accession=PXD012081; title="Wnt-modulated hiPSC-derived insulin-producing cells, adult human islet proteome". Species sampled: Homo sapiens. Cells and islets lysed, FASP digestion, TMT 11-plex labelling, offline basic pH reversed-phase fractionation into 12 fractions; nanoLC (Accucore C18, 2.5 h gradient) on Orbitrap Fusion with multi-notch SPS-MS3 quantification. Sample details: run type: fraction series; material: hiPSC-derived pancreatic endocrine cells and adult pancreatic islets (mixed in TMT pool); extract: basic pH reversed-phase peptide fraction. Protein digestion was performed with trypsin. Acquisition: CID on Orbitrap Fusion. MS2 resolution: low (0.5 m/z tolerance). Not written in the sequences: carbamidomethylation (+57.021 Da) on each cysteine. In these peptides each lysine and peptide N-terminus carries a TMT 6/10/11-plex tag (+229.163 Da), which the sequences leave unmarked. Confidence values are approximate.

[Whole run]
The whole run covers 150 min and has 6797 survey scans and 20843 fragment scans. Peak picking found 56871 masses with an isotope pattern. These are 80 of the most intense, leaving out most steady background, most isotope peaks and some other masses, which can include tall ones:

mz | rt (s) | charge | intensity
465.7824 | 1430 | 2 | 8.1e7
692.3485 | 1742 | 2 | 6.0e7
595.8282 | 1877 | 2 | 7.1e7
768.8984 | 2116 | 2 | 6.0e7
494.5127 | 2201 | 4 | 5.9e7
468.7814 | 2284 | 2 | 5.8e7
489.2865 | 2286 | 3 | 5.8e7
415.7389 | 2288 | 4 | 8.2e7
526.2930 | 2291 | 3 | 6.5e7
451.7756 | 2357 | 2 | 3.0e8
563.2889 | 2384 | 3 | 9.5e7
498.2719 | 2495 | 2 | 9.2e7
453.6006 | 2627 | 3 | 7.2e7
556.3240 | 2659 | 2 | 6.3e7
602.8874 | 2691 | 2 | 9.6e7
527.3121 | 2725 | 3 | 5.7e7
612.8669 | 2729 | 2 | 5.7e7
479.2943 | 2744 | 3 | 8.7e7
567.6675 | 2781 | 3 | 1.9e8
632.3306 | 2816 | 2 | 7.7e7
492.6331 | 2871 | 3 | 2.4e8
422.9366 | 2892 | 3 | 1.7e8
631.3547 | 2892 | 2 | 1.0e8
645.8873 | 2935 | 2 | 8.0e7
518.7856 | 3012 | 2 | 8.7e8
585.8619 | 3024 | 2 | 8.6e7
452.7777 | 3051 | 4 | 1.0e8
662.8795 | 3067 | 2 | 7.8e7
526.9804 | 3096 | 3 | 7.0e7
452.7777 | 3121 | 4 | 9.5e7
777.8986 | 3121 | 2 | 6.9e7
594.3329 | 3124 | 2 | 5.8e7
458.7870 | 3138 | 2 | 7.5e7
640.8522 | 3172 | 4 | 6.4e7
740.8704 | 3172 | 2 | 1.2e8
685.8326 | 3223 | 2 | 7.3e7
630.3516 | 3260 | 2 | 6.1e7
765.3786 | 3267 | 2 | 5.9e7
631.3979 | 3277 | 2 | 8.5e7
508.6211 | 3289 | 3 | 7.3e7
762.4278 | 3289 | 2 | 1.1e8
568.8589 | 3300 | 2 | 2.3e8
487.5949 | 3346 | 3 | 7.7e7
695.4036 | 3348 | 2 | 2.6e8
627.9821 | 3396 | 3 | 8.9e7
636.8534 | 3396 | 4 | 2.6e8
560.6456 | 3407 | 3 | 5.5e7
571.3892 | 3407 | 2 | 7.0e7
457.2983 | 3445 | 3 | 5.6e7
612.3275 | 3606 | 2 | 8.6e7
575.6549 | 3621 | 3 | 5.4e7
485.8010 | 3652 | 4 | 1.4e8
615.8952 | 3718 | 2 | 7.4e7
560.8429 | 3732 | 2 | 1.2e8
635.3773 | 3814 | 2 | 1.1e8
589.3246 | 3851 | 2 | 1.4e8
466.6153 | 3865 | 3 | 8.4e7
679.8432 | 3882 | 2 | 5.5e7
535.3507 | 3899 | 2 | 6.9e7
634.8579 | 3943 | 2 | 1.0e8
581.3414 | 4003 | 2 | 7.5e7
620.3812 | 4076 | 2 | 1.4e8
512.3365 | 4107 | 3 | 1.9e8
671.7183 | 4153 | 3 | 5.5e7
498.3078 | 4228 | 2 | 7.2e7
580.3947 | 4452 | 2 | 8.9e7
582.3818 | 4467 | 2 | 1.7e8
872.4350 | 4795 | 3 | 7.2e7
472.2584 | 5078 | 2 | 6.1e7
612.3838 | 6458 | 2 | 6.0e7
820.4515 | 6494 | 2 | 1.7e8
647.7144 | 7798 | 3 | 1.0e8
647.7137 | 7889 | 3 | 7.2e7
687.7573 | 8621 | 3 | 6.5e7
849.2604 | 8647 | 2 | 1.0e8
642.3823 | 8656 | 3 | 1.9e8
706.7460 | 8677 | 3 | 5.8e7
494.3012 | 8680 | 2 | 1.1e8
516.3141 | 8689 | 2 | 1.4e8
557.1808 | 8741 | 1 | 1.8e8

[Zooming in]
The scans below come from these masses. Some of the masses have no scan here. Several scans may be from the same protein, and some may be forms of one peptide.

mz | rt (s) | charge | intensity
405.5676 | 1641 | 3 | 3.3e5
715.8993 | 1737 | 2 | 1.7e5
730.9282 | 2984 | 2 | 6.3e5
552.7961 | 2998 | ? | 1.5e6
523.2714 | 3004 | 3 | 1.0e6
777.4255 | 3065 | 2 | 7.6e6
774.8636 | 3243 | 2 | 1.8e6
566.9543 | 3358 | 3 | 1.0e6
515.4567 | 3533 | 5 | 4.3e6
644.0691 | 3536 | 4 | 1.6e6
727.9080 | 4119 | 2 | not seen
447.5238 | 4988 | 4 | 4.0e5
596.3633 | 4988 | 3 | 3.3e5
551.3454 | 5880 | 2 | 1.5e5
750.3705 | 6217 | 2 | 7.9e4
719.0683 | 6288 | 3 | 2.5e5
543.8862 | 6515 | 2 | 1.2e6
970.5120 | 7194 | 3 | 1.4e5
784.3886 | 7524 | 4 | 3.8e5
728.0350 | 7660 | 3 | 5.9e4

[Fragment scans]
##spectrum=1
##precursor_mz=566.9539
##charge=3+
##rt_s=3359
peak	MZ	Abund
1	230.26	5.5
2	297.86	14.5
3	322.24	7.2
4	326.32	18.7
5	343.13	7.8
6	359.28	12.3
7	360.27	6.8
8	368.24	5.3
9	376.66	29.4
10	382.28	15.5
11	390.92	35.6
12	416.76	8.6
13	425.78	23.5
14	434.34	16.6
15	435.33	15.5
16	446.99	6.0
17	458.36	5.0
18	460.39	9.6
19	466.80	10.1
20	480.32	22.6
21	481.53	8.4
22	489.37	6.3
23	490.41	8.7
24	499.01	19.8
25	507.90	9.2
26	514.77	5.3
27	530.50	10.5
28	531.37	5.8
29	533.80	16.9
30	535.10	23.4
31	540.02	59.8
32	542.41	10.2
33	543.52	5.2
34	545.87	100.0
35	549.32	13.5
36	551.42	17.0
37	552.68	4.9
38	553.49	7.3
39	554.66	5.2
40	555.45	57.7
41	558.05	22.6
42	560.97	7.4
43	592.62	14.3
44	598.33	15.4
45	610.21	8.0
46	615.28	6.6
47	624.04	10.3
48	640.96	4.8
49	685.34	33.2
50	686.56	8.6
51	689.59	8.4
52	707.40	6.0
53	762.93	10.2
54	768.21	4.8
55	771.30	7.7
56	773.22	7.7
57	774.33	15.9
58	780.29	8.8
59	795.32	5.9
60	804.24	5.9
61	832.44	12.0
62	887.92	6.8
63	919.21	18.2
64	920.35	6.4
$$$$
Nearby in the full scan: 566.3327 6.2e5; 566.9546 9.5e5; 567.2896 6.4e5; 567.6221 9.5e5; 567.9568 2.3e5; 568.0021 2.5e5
Ion assignments:
* 322.24 = y2 +FR
* 598.33 = y4 +YL
* 685.34 = y5 +S
* 832.44 = y6 +M[+15.9949]
* 416.76 = y6^2
* 460.39 = y7^2 +S
* 553.49 = y9^2 +GE
* 610.21 = y10^2 +N
* 480.32 = b2 +IH
* 297.86 = b3^2 +N
* 326.32 = b4^2 +G
* 780.29 = b5 +E
* 390.92 = b5^2
* 434.34 = b6^2 +S
* 507.90 = b7^2 +M[+15.9949]
* 551.42 = b8^2 +S
* 689.59 = b10^2 +YL
* 762.93 = b11^2 +F
* 542.41 = b8-H2O^2
Top candidate: IHNGESM[+15.9949]SYLFR
ID confidence: 0.99
Source protein: Phosphoribosyl pyrophosphate synthase-associated protein 2 (PRPSAP2, O60256)

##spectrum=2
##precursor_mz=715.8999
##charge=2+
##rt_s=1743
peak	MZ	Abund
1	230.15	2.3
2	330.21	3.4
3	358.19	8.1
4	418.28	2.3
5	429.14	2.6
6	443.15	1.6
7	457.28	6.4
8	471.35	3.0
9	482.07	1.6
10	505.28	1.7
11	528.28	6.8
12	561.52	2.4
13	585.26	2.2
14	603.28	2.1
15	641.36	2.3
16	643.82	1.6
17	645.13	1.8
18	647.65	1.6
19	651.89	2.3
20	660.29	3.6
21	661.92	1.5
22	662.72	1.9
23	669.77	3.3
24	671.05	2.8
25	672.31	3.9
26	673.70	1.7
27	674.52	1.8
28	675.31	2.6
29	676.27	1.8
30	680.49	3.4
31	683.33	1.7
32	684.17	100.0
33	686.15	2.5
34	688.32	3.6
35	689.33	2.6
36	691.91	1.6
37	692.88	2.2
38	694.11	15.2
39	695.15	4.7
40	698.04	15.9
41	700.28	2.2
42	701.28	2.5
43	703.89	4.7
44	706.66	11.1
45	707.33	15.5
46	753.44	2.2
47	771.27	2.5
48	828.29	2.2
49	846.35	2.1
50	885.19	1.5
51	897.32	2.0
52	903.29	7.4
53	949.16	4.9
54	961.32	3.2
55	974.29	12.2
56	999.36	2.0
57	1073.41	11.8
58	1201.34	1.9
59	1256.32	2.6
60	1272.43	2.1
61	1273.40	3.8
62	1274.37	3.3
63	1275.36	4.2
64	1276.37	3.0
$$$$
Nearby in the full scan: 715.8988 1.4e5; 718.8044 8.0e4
Ion assignments:
* 603.28 = y6
* 660.29 = y7 +G
* 846.35 = y9 +SV
* 974.29 = y11 +AG
* 1073.41 = y12 +V
* 358.19 = b1 +Q
* 457.28 = b2 +V
* 672.31 = b5 +AGS
* 771.27 = b6 +V
* 753.44 = b6-H2O
* 330.21 = a1
* 706.66 = precursor-H2O^2
Top candidate: QVAGSVGGNTGVR
ID confidence: 0.99
Source protein: Transmembrane protein 132A (TMEM132A, Q24JP5)

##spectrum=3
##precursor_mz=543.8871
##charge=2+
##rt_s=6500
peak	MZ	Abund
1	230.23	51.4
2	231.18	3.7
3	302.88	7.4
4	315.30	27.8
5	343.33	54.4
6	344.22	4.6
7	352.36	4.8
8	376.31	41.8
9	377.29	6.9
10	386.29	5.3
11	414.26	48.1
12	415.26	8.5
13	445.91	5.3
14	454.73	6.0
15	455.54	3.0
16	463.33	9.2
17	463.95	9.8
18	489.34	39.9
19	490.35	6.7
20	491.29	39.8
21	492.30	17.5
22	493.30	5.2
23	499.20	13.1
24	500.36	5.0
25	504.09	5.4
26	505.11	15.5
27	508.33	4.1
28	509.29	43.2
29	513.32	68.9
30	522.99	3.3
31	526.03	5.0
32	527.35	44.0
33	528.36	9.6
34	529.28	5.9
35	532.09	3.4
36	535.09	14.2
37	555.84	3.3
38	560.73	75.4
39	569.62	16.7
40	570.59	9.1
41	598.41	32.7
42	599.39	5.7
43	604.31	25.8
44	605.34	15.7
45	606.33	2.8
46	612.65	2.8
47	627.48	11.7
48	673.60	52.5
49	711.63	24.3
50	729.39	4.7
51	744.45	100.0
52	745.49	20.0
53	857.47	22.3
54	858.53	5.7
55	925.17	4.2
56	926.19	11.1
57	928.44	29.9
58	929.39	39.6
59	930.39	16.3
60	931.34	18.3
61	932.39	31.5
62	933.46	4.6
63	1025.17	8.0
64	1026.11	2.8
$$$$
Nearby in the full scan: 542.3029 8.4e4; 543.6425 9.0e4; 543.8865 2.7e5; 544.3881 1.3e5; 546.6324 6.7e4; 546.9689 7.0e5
Ion assignments: nothing assigned
Top candidate: none found

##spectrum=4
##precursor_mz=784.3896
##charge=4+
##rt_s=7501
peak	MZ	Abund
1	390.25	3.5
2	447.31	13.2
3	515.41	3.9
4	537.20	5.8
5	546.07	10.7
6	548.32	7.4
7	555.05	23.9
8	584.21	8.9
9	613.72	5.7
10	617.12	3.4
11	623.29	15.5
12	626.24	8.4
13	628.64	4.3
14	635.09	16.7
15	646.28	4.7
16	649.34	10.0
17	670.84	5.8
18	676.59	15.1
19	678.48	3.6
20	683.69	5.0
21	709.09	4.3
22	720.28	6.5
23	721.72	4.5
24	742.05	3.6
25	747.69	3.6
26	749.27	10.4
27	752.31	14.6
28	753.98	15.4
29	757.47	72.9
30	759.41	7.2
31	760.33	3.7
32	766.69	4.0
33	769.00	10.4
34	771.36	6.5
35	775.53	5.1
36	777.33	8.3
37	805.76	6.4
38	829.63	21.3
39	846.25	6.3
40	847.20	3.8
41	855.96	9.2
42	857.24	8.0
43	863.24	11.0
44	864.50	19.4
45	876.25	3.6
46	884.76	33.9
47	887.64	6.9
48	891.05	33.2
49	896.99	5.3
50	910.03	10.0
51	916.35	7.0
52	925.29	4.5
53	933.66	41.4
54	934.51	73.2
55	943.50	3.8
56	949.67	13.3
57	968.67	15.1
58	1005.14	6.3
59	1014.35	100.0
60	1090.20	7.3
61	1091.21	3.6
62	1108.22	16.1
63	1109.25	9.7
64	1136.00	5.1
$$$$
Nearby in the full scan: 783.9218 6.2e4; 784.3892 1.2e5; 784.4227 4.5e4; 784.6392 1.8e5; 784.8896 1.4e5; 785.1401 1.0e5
Ion assignments:
* 390.25 = y4
* 447.31 = y5 +G
* 548.32 = y6 +T
* 649.34 = y7 +T
* 777.33 = y9 +GA
* 864.50 = y10 +S
* 555.05 = y12^2 +PF
* 635.09 = y13^2 +C
* 855.96 = b13^2
* 884.76 = b14^2 +G
* 623.29 = b15^3 +V
* 1014.35 = b16^2 +C
* 676.59 = b16^3
* 829.63 = b21^3
* 863.24 = b22^3 +T
* 949.67 = b25^3 +TGT
* 968.67 = b26^3 +G
* 759.41 = y9-H2O
* 933.66 = y19-H2O^2 or b15^2
* 760.33 = y9-H2O M+1
Top candidate: HVVFTAETHNFPTGVCPFSGATTGTGGR
ID confidence: 0.99
Source protein: Phosphoribosylformylglycinamidine synthase (PFAS, O15067)

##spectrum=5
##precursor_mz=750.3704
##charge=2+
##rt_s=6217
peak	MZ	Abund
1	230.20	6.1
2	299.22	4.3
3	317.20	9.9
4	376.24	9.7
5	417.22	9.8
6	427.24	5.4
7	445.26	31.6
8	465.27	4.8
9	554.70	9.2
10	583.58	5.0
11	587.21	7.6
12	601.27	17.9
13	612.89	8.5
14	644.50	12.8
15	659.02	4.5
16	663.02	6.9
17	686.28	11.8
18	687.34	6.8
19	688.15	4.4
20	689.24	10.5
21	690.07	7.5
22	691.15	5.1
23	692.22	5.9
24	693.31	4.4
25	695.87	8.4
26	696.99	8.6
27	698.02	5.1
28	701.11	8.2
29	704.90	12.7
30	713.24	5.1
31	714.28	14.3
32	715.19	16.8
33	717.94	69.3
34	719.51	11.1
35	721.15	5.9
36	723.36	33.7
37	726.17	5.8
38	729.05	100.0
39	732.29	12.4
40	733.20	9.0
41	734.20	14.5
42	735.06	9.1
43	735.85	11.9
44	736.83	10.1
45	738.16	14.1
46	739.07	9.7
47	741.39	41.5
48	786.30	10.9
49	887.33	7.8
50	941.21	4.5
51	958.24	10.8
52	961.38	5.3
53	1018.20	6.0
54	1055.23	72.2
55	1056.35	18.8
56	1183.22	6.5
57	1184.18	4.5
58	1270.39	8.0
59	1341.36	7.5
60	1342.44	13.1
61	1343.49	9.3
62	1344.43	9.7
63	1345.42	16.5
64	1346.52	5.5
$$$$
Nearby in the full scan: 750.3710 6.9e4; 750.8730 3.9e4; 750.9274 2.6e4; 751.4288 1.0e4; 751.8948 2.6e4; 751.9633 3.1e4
Ion assignments:
* 714.28 = y5
* 958.24 = y7 +PF
* 1055.23 = y8 +P
* 317.20 = b1 +S
* 445.26 = b2 +Q
* 786.30 = b5 +PPF
* 887.33 = b6 +T
* 465.27 = y3-NH3
* 941.21 = y7-NH3
* 427.24 = b2-H2O
* 417.22 = a2
* 741.39 = precursor-H2O^2
* 1056.35 = y8 M+1
Top candidate: SQPPFTMCFR
ID confidence: 0.99
Source protein: FERM domain-containing protein 5 (FRMD5, Q7Z6J6)

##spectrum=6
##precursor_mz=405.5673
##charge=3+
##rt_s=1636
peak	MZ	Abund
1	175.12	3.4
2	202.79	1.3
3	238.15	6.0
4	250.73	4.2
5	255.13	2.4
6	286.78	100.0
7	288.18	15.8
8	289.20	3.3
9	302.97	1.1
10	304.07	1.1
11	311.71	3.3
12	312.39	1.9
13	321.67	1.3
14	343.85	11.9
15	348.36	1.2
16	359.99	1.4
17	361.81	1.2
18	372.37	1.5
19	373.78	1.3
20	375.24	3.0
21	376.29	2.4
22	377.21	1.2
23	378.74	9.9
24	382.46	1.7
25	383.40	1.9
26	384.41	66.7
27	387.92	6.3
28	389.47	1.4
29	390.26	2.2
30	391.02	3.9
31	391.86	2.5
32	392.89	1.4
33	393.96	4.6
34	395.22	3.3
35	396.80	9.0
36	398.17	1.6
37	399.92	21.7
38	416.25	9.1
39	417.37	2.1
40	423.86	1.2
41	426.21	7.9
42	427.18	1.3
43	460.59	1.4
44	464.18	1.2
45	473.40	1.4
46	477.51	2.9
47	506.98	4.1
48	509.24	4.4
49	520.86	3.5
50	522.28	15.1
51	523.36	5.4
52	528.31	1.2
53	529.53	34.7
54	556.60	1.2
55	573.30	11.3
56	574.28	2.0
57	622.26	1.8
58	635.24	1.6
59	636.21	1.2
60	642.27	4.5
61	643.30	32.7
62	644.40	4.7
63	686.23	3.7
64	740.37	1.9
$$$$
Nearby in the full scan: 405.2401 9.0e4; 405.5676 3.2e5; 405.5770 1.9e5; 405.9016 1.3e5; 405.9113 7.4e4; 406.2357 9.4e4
Ion assignments:
* 175.12 = y1 +R
* 426.21 = y3 +NH
* 573.30 = y4 +M[+15.9949]
* 286.78 = y4^2
* 686.23 = y5 +I
* 343.85 = y5^2
* 416.25 = b2 +SV
* 529.53 = b3 +I
* 395.22 = b5^2 +IM[+15.9949]
* 520.86 = b7^2 +NH
* 417.37 = b2 M+1
* 427.18 = y3 M+1
* 574.28 = y4 M+1
Top candidate: SVIIM[+15.9949]NHR
ID confidence: 0.99
Source protein: Lysocardiolipin acyltransferase 1 (LCLAT1, Q6UWP7)

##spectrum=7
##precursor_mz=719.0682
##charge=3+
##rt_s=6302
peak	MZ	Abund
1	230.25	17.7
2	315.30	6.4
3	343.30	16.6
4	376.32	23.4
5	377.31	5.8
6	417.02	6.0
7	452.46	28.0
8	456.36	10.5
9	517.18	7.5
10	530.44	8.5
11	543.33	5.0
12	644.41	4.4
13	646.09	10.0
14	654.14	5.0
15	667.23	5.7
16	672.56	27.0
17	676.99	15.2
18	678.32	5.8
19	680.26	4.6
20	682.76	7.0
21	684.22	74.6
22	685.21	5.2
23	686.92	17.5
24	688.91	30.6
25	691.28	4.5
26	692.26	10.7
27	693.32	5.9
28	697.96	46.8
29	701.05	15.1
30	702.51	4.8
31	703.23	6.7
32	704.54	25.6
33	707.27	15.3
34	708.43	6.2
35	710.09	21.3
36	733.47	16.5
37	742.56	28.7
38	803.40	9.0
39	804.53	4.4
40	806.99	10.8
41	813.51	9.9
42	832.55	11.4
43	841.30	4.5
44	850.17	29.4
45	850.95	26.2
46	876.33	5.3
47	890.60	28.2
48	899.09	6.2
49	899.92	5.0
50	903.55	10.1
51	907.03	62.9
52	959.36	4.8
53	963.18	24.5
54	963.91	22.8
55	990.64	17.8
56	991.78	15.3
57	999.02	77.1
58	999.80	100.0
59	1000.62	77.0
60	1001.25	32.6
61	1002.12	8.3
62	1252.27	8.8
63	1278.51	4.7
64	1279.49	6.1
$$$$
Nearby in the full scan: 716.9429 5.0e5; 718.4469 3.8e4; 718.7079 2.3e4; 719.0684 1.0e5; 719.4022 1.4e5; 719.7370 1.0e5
Ion assignments:
* 376.32 = y1 +K
* 733.47 = y2 +K
* 832.55 = y3 +V
* 417.02 = y3^2
* 903.55 = y4 +A
* 452.46 = y4^2
* 517.18 = y5^2 +E
* 676.99 = y7^2 +CC
* 742.56 = y8^2 +M
* 806.99 = y9^2 +E
* 907.03 = y11^2 +IS
* 343.30 = b1 +L
* 456.36 = b2 +I
* 543.33 = b3 +S
* 672.56 = b4 +E
* 803.40 = b5 +M
* 890.60 = b11^2
* 315.30 = a1
* 377.31 = y1 M+1
* 804.53 = b5 M+1
Top candidate: LISEMCCEAVKK
ID confidence: 0.99
Source protein: Nucleolar complex protein 3 homolog (NOC3L, Q8WTT2)

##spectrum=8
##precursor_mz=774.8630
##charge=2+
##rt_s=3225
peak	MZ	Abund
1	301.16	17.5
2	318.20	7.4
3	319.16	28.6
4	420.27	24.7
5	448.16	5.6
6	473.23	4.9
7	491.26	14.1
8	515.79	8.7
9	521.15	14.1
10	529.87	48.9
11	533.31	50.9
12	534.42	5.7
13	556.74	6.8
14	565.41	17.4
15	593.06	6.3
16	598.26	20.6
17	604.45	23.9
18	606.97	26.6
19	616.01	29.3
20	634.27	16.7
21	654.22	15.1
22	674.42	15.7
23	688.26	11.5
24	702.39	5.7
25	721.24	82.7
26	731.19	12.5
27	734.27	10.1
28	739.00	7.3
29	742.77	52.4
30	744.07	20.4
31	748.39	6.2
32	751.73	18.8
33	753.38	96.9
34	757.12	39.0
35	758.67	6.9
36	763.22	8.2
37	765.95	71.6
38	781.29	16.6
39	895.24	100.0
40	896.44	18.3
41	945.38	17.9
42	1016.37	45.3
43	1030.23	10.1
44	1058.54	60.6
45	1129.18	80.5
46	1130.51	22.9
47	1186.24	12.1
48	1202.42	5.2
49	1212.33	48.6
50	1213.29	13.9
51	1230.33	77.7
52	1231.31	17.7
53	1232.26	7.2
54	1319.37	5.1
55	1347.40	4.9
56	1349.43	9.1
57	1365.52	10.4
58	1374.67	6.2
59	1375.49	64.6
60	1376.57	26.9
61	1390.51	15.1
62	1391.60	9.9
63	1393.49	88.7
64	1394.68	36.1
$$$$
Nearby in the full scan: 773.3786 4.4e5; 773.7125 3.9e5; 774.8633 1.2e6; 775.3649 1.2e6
Ion assignments: nothing assigned
Top candidate: not identified

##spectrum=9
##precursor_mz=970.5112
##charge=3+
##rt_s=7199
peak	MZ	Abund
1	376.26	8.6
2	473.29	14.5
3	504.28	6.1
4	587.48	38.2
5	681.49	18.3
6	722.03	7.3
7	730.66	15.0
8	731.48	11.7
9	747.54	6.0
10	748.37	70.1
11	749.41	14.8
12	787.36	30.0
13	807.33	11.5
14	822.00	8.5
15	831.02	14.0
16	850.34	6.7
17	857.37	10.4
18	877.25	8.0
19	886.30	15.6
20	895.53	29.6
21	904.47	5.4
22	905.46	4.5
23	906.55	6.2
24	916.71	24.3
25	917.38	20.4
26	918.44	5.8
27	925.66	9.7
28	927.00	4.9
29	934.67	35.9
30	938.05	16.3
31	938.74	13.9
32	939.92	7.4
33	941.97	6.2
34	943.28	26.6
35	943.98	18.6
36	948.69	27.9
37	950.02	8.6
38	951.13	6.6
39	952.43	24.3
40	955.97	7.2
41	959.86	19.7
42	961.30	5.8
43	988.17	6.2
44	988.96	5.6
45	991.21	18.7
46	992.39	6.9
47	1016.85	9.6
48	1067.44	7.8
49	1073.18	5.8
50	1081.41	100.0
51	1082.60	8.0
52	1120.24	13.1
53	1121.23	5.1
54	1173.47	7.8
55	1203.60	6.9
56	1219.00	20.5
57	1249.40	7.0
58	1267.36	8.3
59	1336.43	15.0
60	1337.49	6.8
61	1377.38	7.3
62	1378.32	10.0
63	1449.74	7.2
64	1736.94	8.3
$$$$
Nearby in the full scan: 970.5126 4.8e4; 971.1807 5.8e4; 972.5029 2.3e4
Ion assignments:
* 376.26 = y1 +K
* 504.28 = y2 +Q
* 748.37 = y4 +PF
* 877.25 = y5 +E
* 934.67 = y6 +G
* 991.21 = y7 +G
* 1120.24 = y8 +E
* 1249.40 = y9 +E
* 1336.43 = y10 +S
* 1449.74 = y11 +L
* 1736.94 = y14 +TSV
* 1219.00 = y18^2
* 473.29 = b2 +QD
* 1173.47 = b6
* 587.48 = b6^2
* 681.49 = b8^2 +TS
* 730.66 = b9^2 +V
* 787.36 = b10^2 +L
* 831.02 = b11^2 +S
* 895.53 = b12^2 +E
* 959.86 = b13^2 +E
* 1016.85 = b15^2 +GG
* 1081.41 = b16^2 +E
* 1203.60 = b18^2 +PF
* 822.00 = b11-H2O^2
* 886.30 = b12-H2O^2
* 917.38 = y6-NH3 or y15-H2O^2
* 749.41 = y4 M+1
* 992.39 = y7 M+1
* 1121.23 = y8 M+1
* 1337.49 = y10 M+1
Top candidate: QDKPMDTSVLSEEGGEPFQK
ID confidence: 0.99
Source protein: TP53-binding protein 1 (TP53BP1, Q12888)

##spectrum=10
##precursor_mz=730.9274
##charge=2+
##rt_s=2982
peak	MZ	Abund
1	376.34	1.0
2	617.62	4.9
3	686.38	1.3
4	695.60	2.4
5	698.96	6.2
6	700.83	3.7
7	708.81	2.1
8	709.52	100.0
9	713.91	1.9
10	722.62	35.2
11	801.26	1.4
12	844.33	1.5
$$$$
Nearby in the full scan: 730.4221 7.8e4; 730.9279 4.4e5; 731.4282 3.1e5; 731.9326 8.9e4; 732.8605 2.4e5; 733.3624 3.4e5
Ion assignments:
* 376.34 = y1 +K
* 617.62 = y3 +LQ
Top candidate: TQSSGPGLQK
ID confidence: 0.60
Competing matches: anything else (prob. 0.40)
Source protein: Centromere protein T (CENPT, Q96BT3), if the peptide is right

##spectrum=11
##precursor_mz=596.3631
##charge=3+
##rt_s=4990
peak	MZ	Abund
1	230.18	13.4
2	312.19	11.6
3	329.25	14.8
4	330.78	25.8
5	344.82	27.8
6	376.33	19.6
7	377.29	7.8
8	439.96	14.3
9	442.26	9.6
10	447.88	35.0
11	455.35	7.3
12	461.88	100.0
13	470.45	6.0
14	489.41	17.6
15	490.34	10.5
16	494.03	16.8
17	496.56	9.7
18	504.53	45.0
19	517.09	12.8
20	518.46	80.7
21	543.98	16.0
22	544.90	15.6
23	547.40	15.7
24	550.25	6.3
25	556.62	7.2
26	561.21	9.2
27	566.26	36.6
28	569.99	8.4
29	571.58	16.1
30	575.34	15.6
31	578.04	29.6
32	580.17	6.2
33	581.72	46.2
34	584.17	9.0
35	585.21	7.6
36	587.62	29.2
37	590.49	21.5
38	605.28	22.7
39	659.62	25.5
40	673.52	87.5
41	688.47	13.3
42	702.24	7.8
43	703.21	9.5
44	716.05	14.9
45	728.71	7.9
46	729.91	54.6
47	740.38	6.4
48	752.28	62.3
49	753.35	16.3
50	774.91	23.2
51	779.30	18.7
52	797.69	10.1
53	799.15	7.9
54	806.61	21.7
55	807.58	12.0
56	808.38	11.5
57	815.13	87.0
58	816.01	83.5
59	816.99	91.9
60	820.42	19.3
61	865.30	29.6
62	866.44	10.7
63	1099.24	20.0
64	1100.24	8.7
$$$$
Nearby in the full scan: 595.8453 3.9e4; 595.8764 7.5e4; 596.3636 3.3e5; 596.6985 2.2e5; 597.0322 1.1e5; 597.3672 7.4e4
Ion assignments:
* 442.26 = y4
* 605.28 = y5 +Y
* 752.28 = y6 +F
* 865.30 = y7 +L
* 550.25 = y9^2 +PH
* 728.71 = y10^2 +K
* 688.47 = b2 +TK
* 344.82 = b2^2
* 461.88 = b4^2 +PH
* 518.46 = b5^2 +L
* 673.52 = b7^2 +FY
* 729.91 = b8^2 +I
* 590.49 = precursor-H2O^3
* 753.35 = y6 M+1
* 866.44 = y7 M+1
Top candidate: TKPHLFYIPGR
ID confidence: 0.99
Source protein: Pinin (PNN, Q9H307)

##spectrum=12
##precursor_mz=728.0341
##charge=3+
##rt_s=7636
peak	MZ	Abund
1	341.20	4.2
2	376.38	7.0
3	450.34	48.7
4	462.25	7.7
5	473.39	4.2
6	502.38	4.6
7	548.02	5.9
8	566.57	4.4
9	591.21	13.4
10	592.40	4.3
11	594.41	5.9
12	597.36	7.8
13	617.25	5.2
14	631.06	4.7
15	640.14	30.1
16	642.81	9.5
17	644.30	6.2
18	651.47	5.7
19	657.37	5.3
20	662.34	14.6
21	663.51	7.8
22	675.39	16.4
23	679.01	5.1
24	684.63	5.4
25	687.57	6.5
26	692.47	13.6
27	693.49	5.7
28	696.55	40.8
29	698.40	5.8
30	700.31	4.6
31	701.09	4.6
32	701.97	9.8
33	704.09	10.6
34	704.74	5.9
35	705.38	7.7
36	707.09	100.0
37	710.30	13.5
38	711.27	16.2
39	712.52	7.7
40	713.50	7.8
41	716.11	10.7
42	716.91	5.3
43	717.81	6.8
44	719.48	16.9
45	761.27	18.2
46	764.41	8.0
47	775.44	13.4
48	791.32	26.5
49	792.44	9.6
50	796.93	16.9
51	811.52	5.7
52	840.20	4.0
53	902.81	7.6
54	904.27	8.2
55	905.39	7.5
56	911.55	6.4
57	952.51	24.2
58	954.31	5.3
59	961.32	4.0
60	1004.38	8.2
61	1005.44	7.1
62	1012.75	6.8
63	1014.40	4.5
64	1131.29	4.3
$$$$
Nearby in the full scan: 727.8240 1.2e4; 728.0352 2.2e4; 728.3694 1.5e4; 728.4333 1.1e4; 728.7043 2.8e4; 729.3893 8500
Ion assignments:
* 462.25 = y4
* 591.21 = y5 +E
* 662.34 = y6 +A
* 775.44 = y7 +I
* 904.27 = y8 +E
* 696.55 = y12^2
* 791.32 = b5
* 640.14 = b9^2
* 704.09 = b10^2 +E
* 1004.38 = b16^2
* 592.40 = y5 M+1
* 663.51 = y6 M+1
* 792.44 = b5 M+1
Top candidate: LTAEM[+15.9949]PDQFEIAETVSR
ID confidence: 0.99
Source protein: Tight junction protein ZO-3 (TJP3, O95049)

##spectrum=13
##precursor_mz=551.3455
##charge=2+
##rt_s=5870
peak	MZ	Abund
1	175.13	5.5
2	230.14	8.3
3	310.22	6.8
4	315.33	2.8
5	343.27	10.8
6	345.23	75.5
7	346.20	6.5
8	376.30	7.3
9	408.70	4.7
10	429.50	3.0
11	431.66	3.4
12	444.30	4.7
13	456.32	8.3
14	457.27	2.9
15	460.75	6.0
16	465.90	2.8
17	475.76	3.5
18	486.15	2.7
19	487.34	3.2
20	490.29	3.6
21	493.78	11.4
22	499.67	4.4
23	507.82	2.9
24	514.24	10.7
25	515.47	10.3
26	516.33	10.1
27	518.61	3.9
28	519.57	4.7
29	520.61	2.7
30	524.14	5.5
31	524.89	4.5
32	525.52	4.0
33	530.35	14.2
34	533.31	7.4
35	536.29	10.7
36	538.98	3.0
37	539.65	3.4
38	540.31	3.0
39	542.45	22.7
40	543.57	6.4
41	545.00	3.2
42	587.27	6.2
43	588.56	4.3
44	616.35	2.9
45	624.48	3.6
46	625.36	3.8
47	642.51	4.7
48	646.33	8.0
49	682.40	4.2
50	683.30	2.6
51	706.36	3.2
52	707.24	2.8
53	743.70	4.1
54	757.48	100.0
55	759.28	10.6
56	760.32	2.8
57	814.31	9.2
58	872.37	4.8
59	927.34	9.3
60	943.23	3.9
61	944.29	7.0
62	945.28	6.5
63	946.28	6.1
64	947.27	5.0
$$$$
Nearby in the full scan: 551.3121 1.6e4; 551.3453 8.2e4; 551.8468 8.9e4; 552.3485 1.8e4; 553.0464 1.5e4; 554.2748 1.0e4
Ion assignments:
* 175.13 = y1 +R
* 345.23 = y3 +GI
* 646.33 = y6 +SVD
* 759.28 = y7 +L
* 343.27 = b1 +L
* 456.32 = b2 +L
* 642.51 = b4 +SV
* 757.48 = b5 +D
* 624.48 = b4-H2O
* 315.33 = a1
* 542.45 = precursor-H2O^2
* 457.27 = b2 M+1
* 760.32 = y7 M+1
Top candidate: LLSVDGIR
ID confidence: 0.99
Source protein: Glutamate receptor-interacting protein 1 (GRIP1, Q9Y3R0)

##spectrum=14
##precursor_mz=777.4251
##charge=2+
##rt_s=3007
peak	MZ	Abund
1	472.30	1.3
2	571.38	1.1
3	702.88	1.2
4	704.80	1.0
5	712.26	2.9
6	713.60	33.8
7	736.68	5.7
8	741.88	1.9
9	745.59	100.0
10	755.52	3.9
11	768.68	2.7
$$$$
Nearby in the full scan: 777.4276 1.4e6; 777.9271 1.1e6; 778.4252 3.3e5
Ion assignments:
* 768.68 = precursor-H2O^2
Top candidate: LEVNM[+15.9949]QAM[+15.9949]K
ID confidence: 0.90
Source protein: Myosin-10 (MYH10, P35580)

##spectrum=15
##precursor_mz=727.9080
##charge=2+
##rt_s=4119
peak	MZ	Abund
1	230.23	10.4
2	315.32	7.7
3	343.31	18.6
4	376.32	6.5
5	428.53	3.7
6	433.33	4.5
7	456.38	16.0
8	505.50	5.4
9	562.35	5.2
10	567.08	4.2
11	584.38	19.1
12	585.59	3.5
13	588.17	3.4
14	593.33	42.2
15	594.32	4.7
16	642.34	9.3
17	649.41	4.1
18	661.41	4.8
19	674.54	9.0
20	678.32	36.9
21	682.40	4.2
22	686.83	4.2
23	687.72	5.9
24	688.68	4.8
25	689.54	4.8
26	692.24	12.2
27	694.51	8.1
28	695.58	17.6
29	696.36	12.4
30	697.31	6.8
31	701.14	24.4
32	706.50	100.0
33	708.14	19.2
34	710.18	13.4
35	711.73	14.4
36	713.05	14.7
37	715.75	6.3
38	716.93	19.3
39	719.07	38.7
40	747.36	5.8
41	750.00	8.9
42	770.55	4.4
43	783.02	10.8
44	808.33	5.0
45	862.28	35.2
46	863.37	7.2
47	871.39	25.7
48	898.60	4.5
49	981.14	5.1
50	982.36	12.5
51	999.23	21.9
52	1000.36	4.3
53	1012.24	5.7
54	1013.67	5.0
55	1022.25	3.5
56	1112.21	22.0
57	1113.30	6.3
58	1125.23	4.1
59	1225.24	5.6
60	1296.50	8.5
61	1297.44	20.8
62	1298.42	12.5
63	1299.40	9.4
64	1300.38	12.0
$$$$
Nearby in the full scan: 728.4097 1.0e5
Ion assignments:
* 376.32 = y1 +K
* 433.33 = y2 +G
* 593.33 = y3 +C
* 708.14 = y4 +D
* 871.39 = y5 +Y
* 999.23 = y6 +Q
* 343.31 = b1 +L
* 456.38 = b2 +I
* 584.38 = b3 +Q
* 747.36 = b4 +Y
* 862.28 = b5 +D
* 982.36 = y6-NH3
* 315.32 = a1
* 719.07 = precursor-H2O^2
* 594.32 = y3 M+1
* 863.37 = b5 M+1
* 1000.36 = y6 M+1
Top candidate: LIQYDCGK
ID confidence: 0.99
Source protein: Helicase SRCAP (SRCAP, Q6ZRS2)

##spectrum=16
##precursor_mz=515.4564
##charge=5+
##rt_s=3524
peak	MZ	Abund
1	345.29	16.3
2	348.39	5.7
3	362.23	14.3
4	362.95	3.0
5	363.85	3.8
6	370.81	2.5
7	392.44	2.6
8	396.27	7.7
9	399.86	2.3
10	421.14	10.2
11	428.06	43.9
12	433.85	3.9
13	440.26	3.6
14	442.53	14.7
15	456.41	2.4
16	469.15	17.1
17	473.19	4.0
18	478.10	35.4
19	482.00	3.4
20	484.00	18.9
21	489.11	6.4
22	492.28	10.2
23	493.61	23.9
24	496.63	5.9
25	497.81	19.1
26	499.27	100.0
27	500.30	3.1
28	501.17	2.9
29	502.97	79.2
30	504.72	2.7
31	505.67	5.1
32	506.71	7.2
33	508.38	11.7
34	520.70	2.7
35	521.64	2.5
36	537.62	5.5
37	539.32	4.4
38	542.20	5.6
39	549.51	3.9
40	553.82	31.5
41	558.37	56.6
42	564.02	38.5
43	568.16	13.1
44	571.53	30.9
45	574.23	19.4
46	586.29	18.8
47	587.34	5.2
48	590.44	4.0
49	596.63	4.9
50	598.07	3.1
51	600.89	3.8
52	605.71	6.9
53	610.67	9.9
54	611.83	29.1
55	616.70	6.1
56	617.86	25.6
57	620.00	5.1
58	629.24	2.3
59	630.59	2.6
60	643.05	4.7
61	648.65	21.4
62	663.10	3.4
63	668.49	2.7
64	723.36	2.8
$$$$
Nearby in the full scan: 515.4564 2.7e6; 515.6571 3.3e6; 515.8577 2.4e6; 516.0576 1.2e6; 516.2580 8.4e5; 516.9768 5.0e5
Ion assignments:
* 421.14 = y3 +M[+15.9949]VR
* 492.28 = y4 +A
* 629.24 = y5 +H
* 571.53 = y11^2
* 617.86 = y17^3
* 345.29 = b1 +D
* 473.19 = b3 +AG
* 586.29 = b4 +L
* 723.36 = b5 +H
* 362.23 = b5^2
* 442.53 = b6^2 +C
* 648.65 = b10^2
* 574.23 = b14^3
* 587.34 = b4 M+1
Top candidate: DAGLHCLELGHTGEAGPHAM[+15.9949]VR
ID confidence: 0.99
Source protein: Phosphoribosylformylglycinamidine synthase (PFAS, O15067)

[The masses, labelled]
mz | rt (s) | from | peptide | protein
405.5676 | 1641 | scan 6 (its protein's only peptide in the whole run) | SVIIM[+15.9949]NHR | LCLAT1 (rests on one peptide)
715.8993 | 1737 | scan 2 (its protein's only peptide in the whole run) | QVAGSVGGNTGVR | TMEM132A (rests on one peptide)
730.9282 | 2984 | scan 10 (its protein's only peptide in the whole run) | TQSSGPGLQK (uncertain) | CENPT, if the peptide is right (rests on one peptide)
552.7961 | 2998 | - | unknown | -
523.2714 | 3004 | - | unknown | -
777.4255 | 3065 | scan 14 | LEVNM[+15.9949]QAM[+15.9949]K | MYH10
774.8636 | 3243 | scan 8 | unknown | -
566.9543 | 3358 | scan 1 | IHNGESM[+15.9949]SYLFR | PRPSAP2
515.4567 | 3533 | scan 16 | DAGLHCLELGHTGEAGPHAM[+15.9949]VR | PFAS
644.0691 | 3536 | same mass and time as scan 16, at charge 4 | DAGLHCLELGHTGEAGPHAM[+15.9949]VR | PFAS
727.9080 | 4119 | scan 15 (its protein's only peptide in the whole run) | LIQYDCGK | SRCAP (rests on one peptide)
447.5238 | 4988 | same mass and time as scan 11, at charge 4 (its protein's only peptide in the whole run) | TKPHLFYIPGR | PNN (rests on one peptide)
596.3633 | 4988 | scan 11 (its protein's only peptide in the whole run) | TKPHLFYIPGR | PNN (rests on one peptide)
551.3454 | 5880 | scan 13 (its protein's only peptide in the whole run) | LLSVDGIR | GRIP1 (rests on one peptide)
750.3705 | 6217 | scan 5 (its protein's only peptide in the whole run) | SQPPFTMCFR | FRMD5 (rests on one peptide)
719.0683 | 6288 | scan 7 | LISEMCCEAVKK | NOC3L
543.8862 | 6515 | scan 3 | unknown | -
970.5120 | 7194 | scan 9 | QDKPMDTSVLSEEGGEPFQK | TP53BP1
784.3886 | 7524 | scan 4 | HVVFTAETHNFPTGVCPFSGATTGTGGR | PFAS
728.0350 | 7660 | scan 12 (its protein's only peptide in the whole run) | LTAEM[+15.9949]PDQFEIAETVSR | TJP3 (rests on one peptide)

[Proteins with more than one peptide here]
- Scans 4 and 16: 2 peptides of Phosphoribosylformylglycinamidine synthase (PFAS, O15067). These scans cover residues 303-330 and 970-991 of its 1338 residues.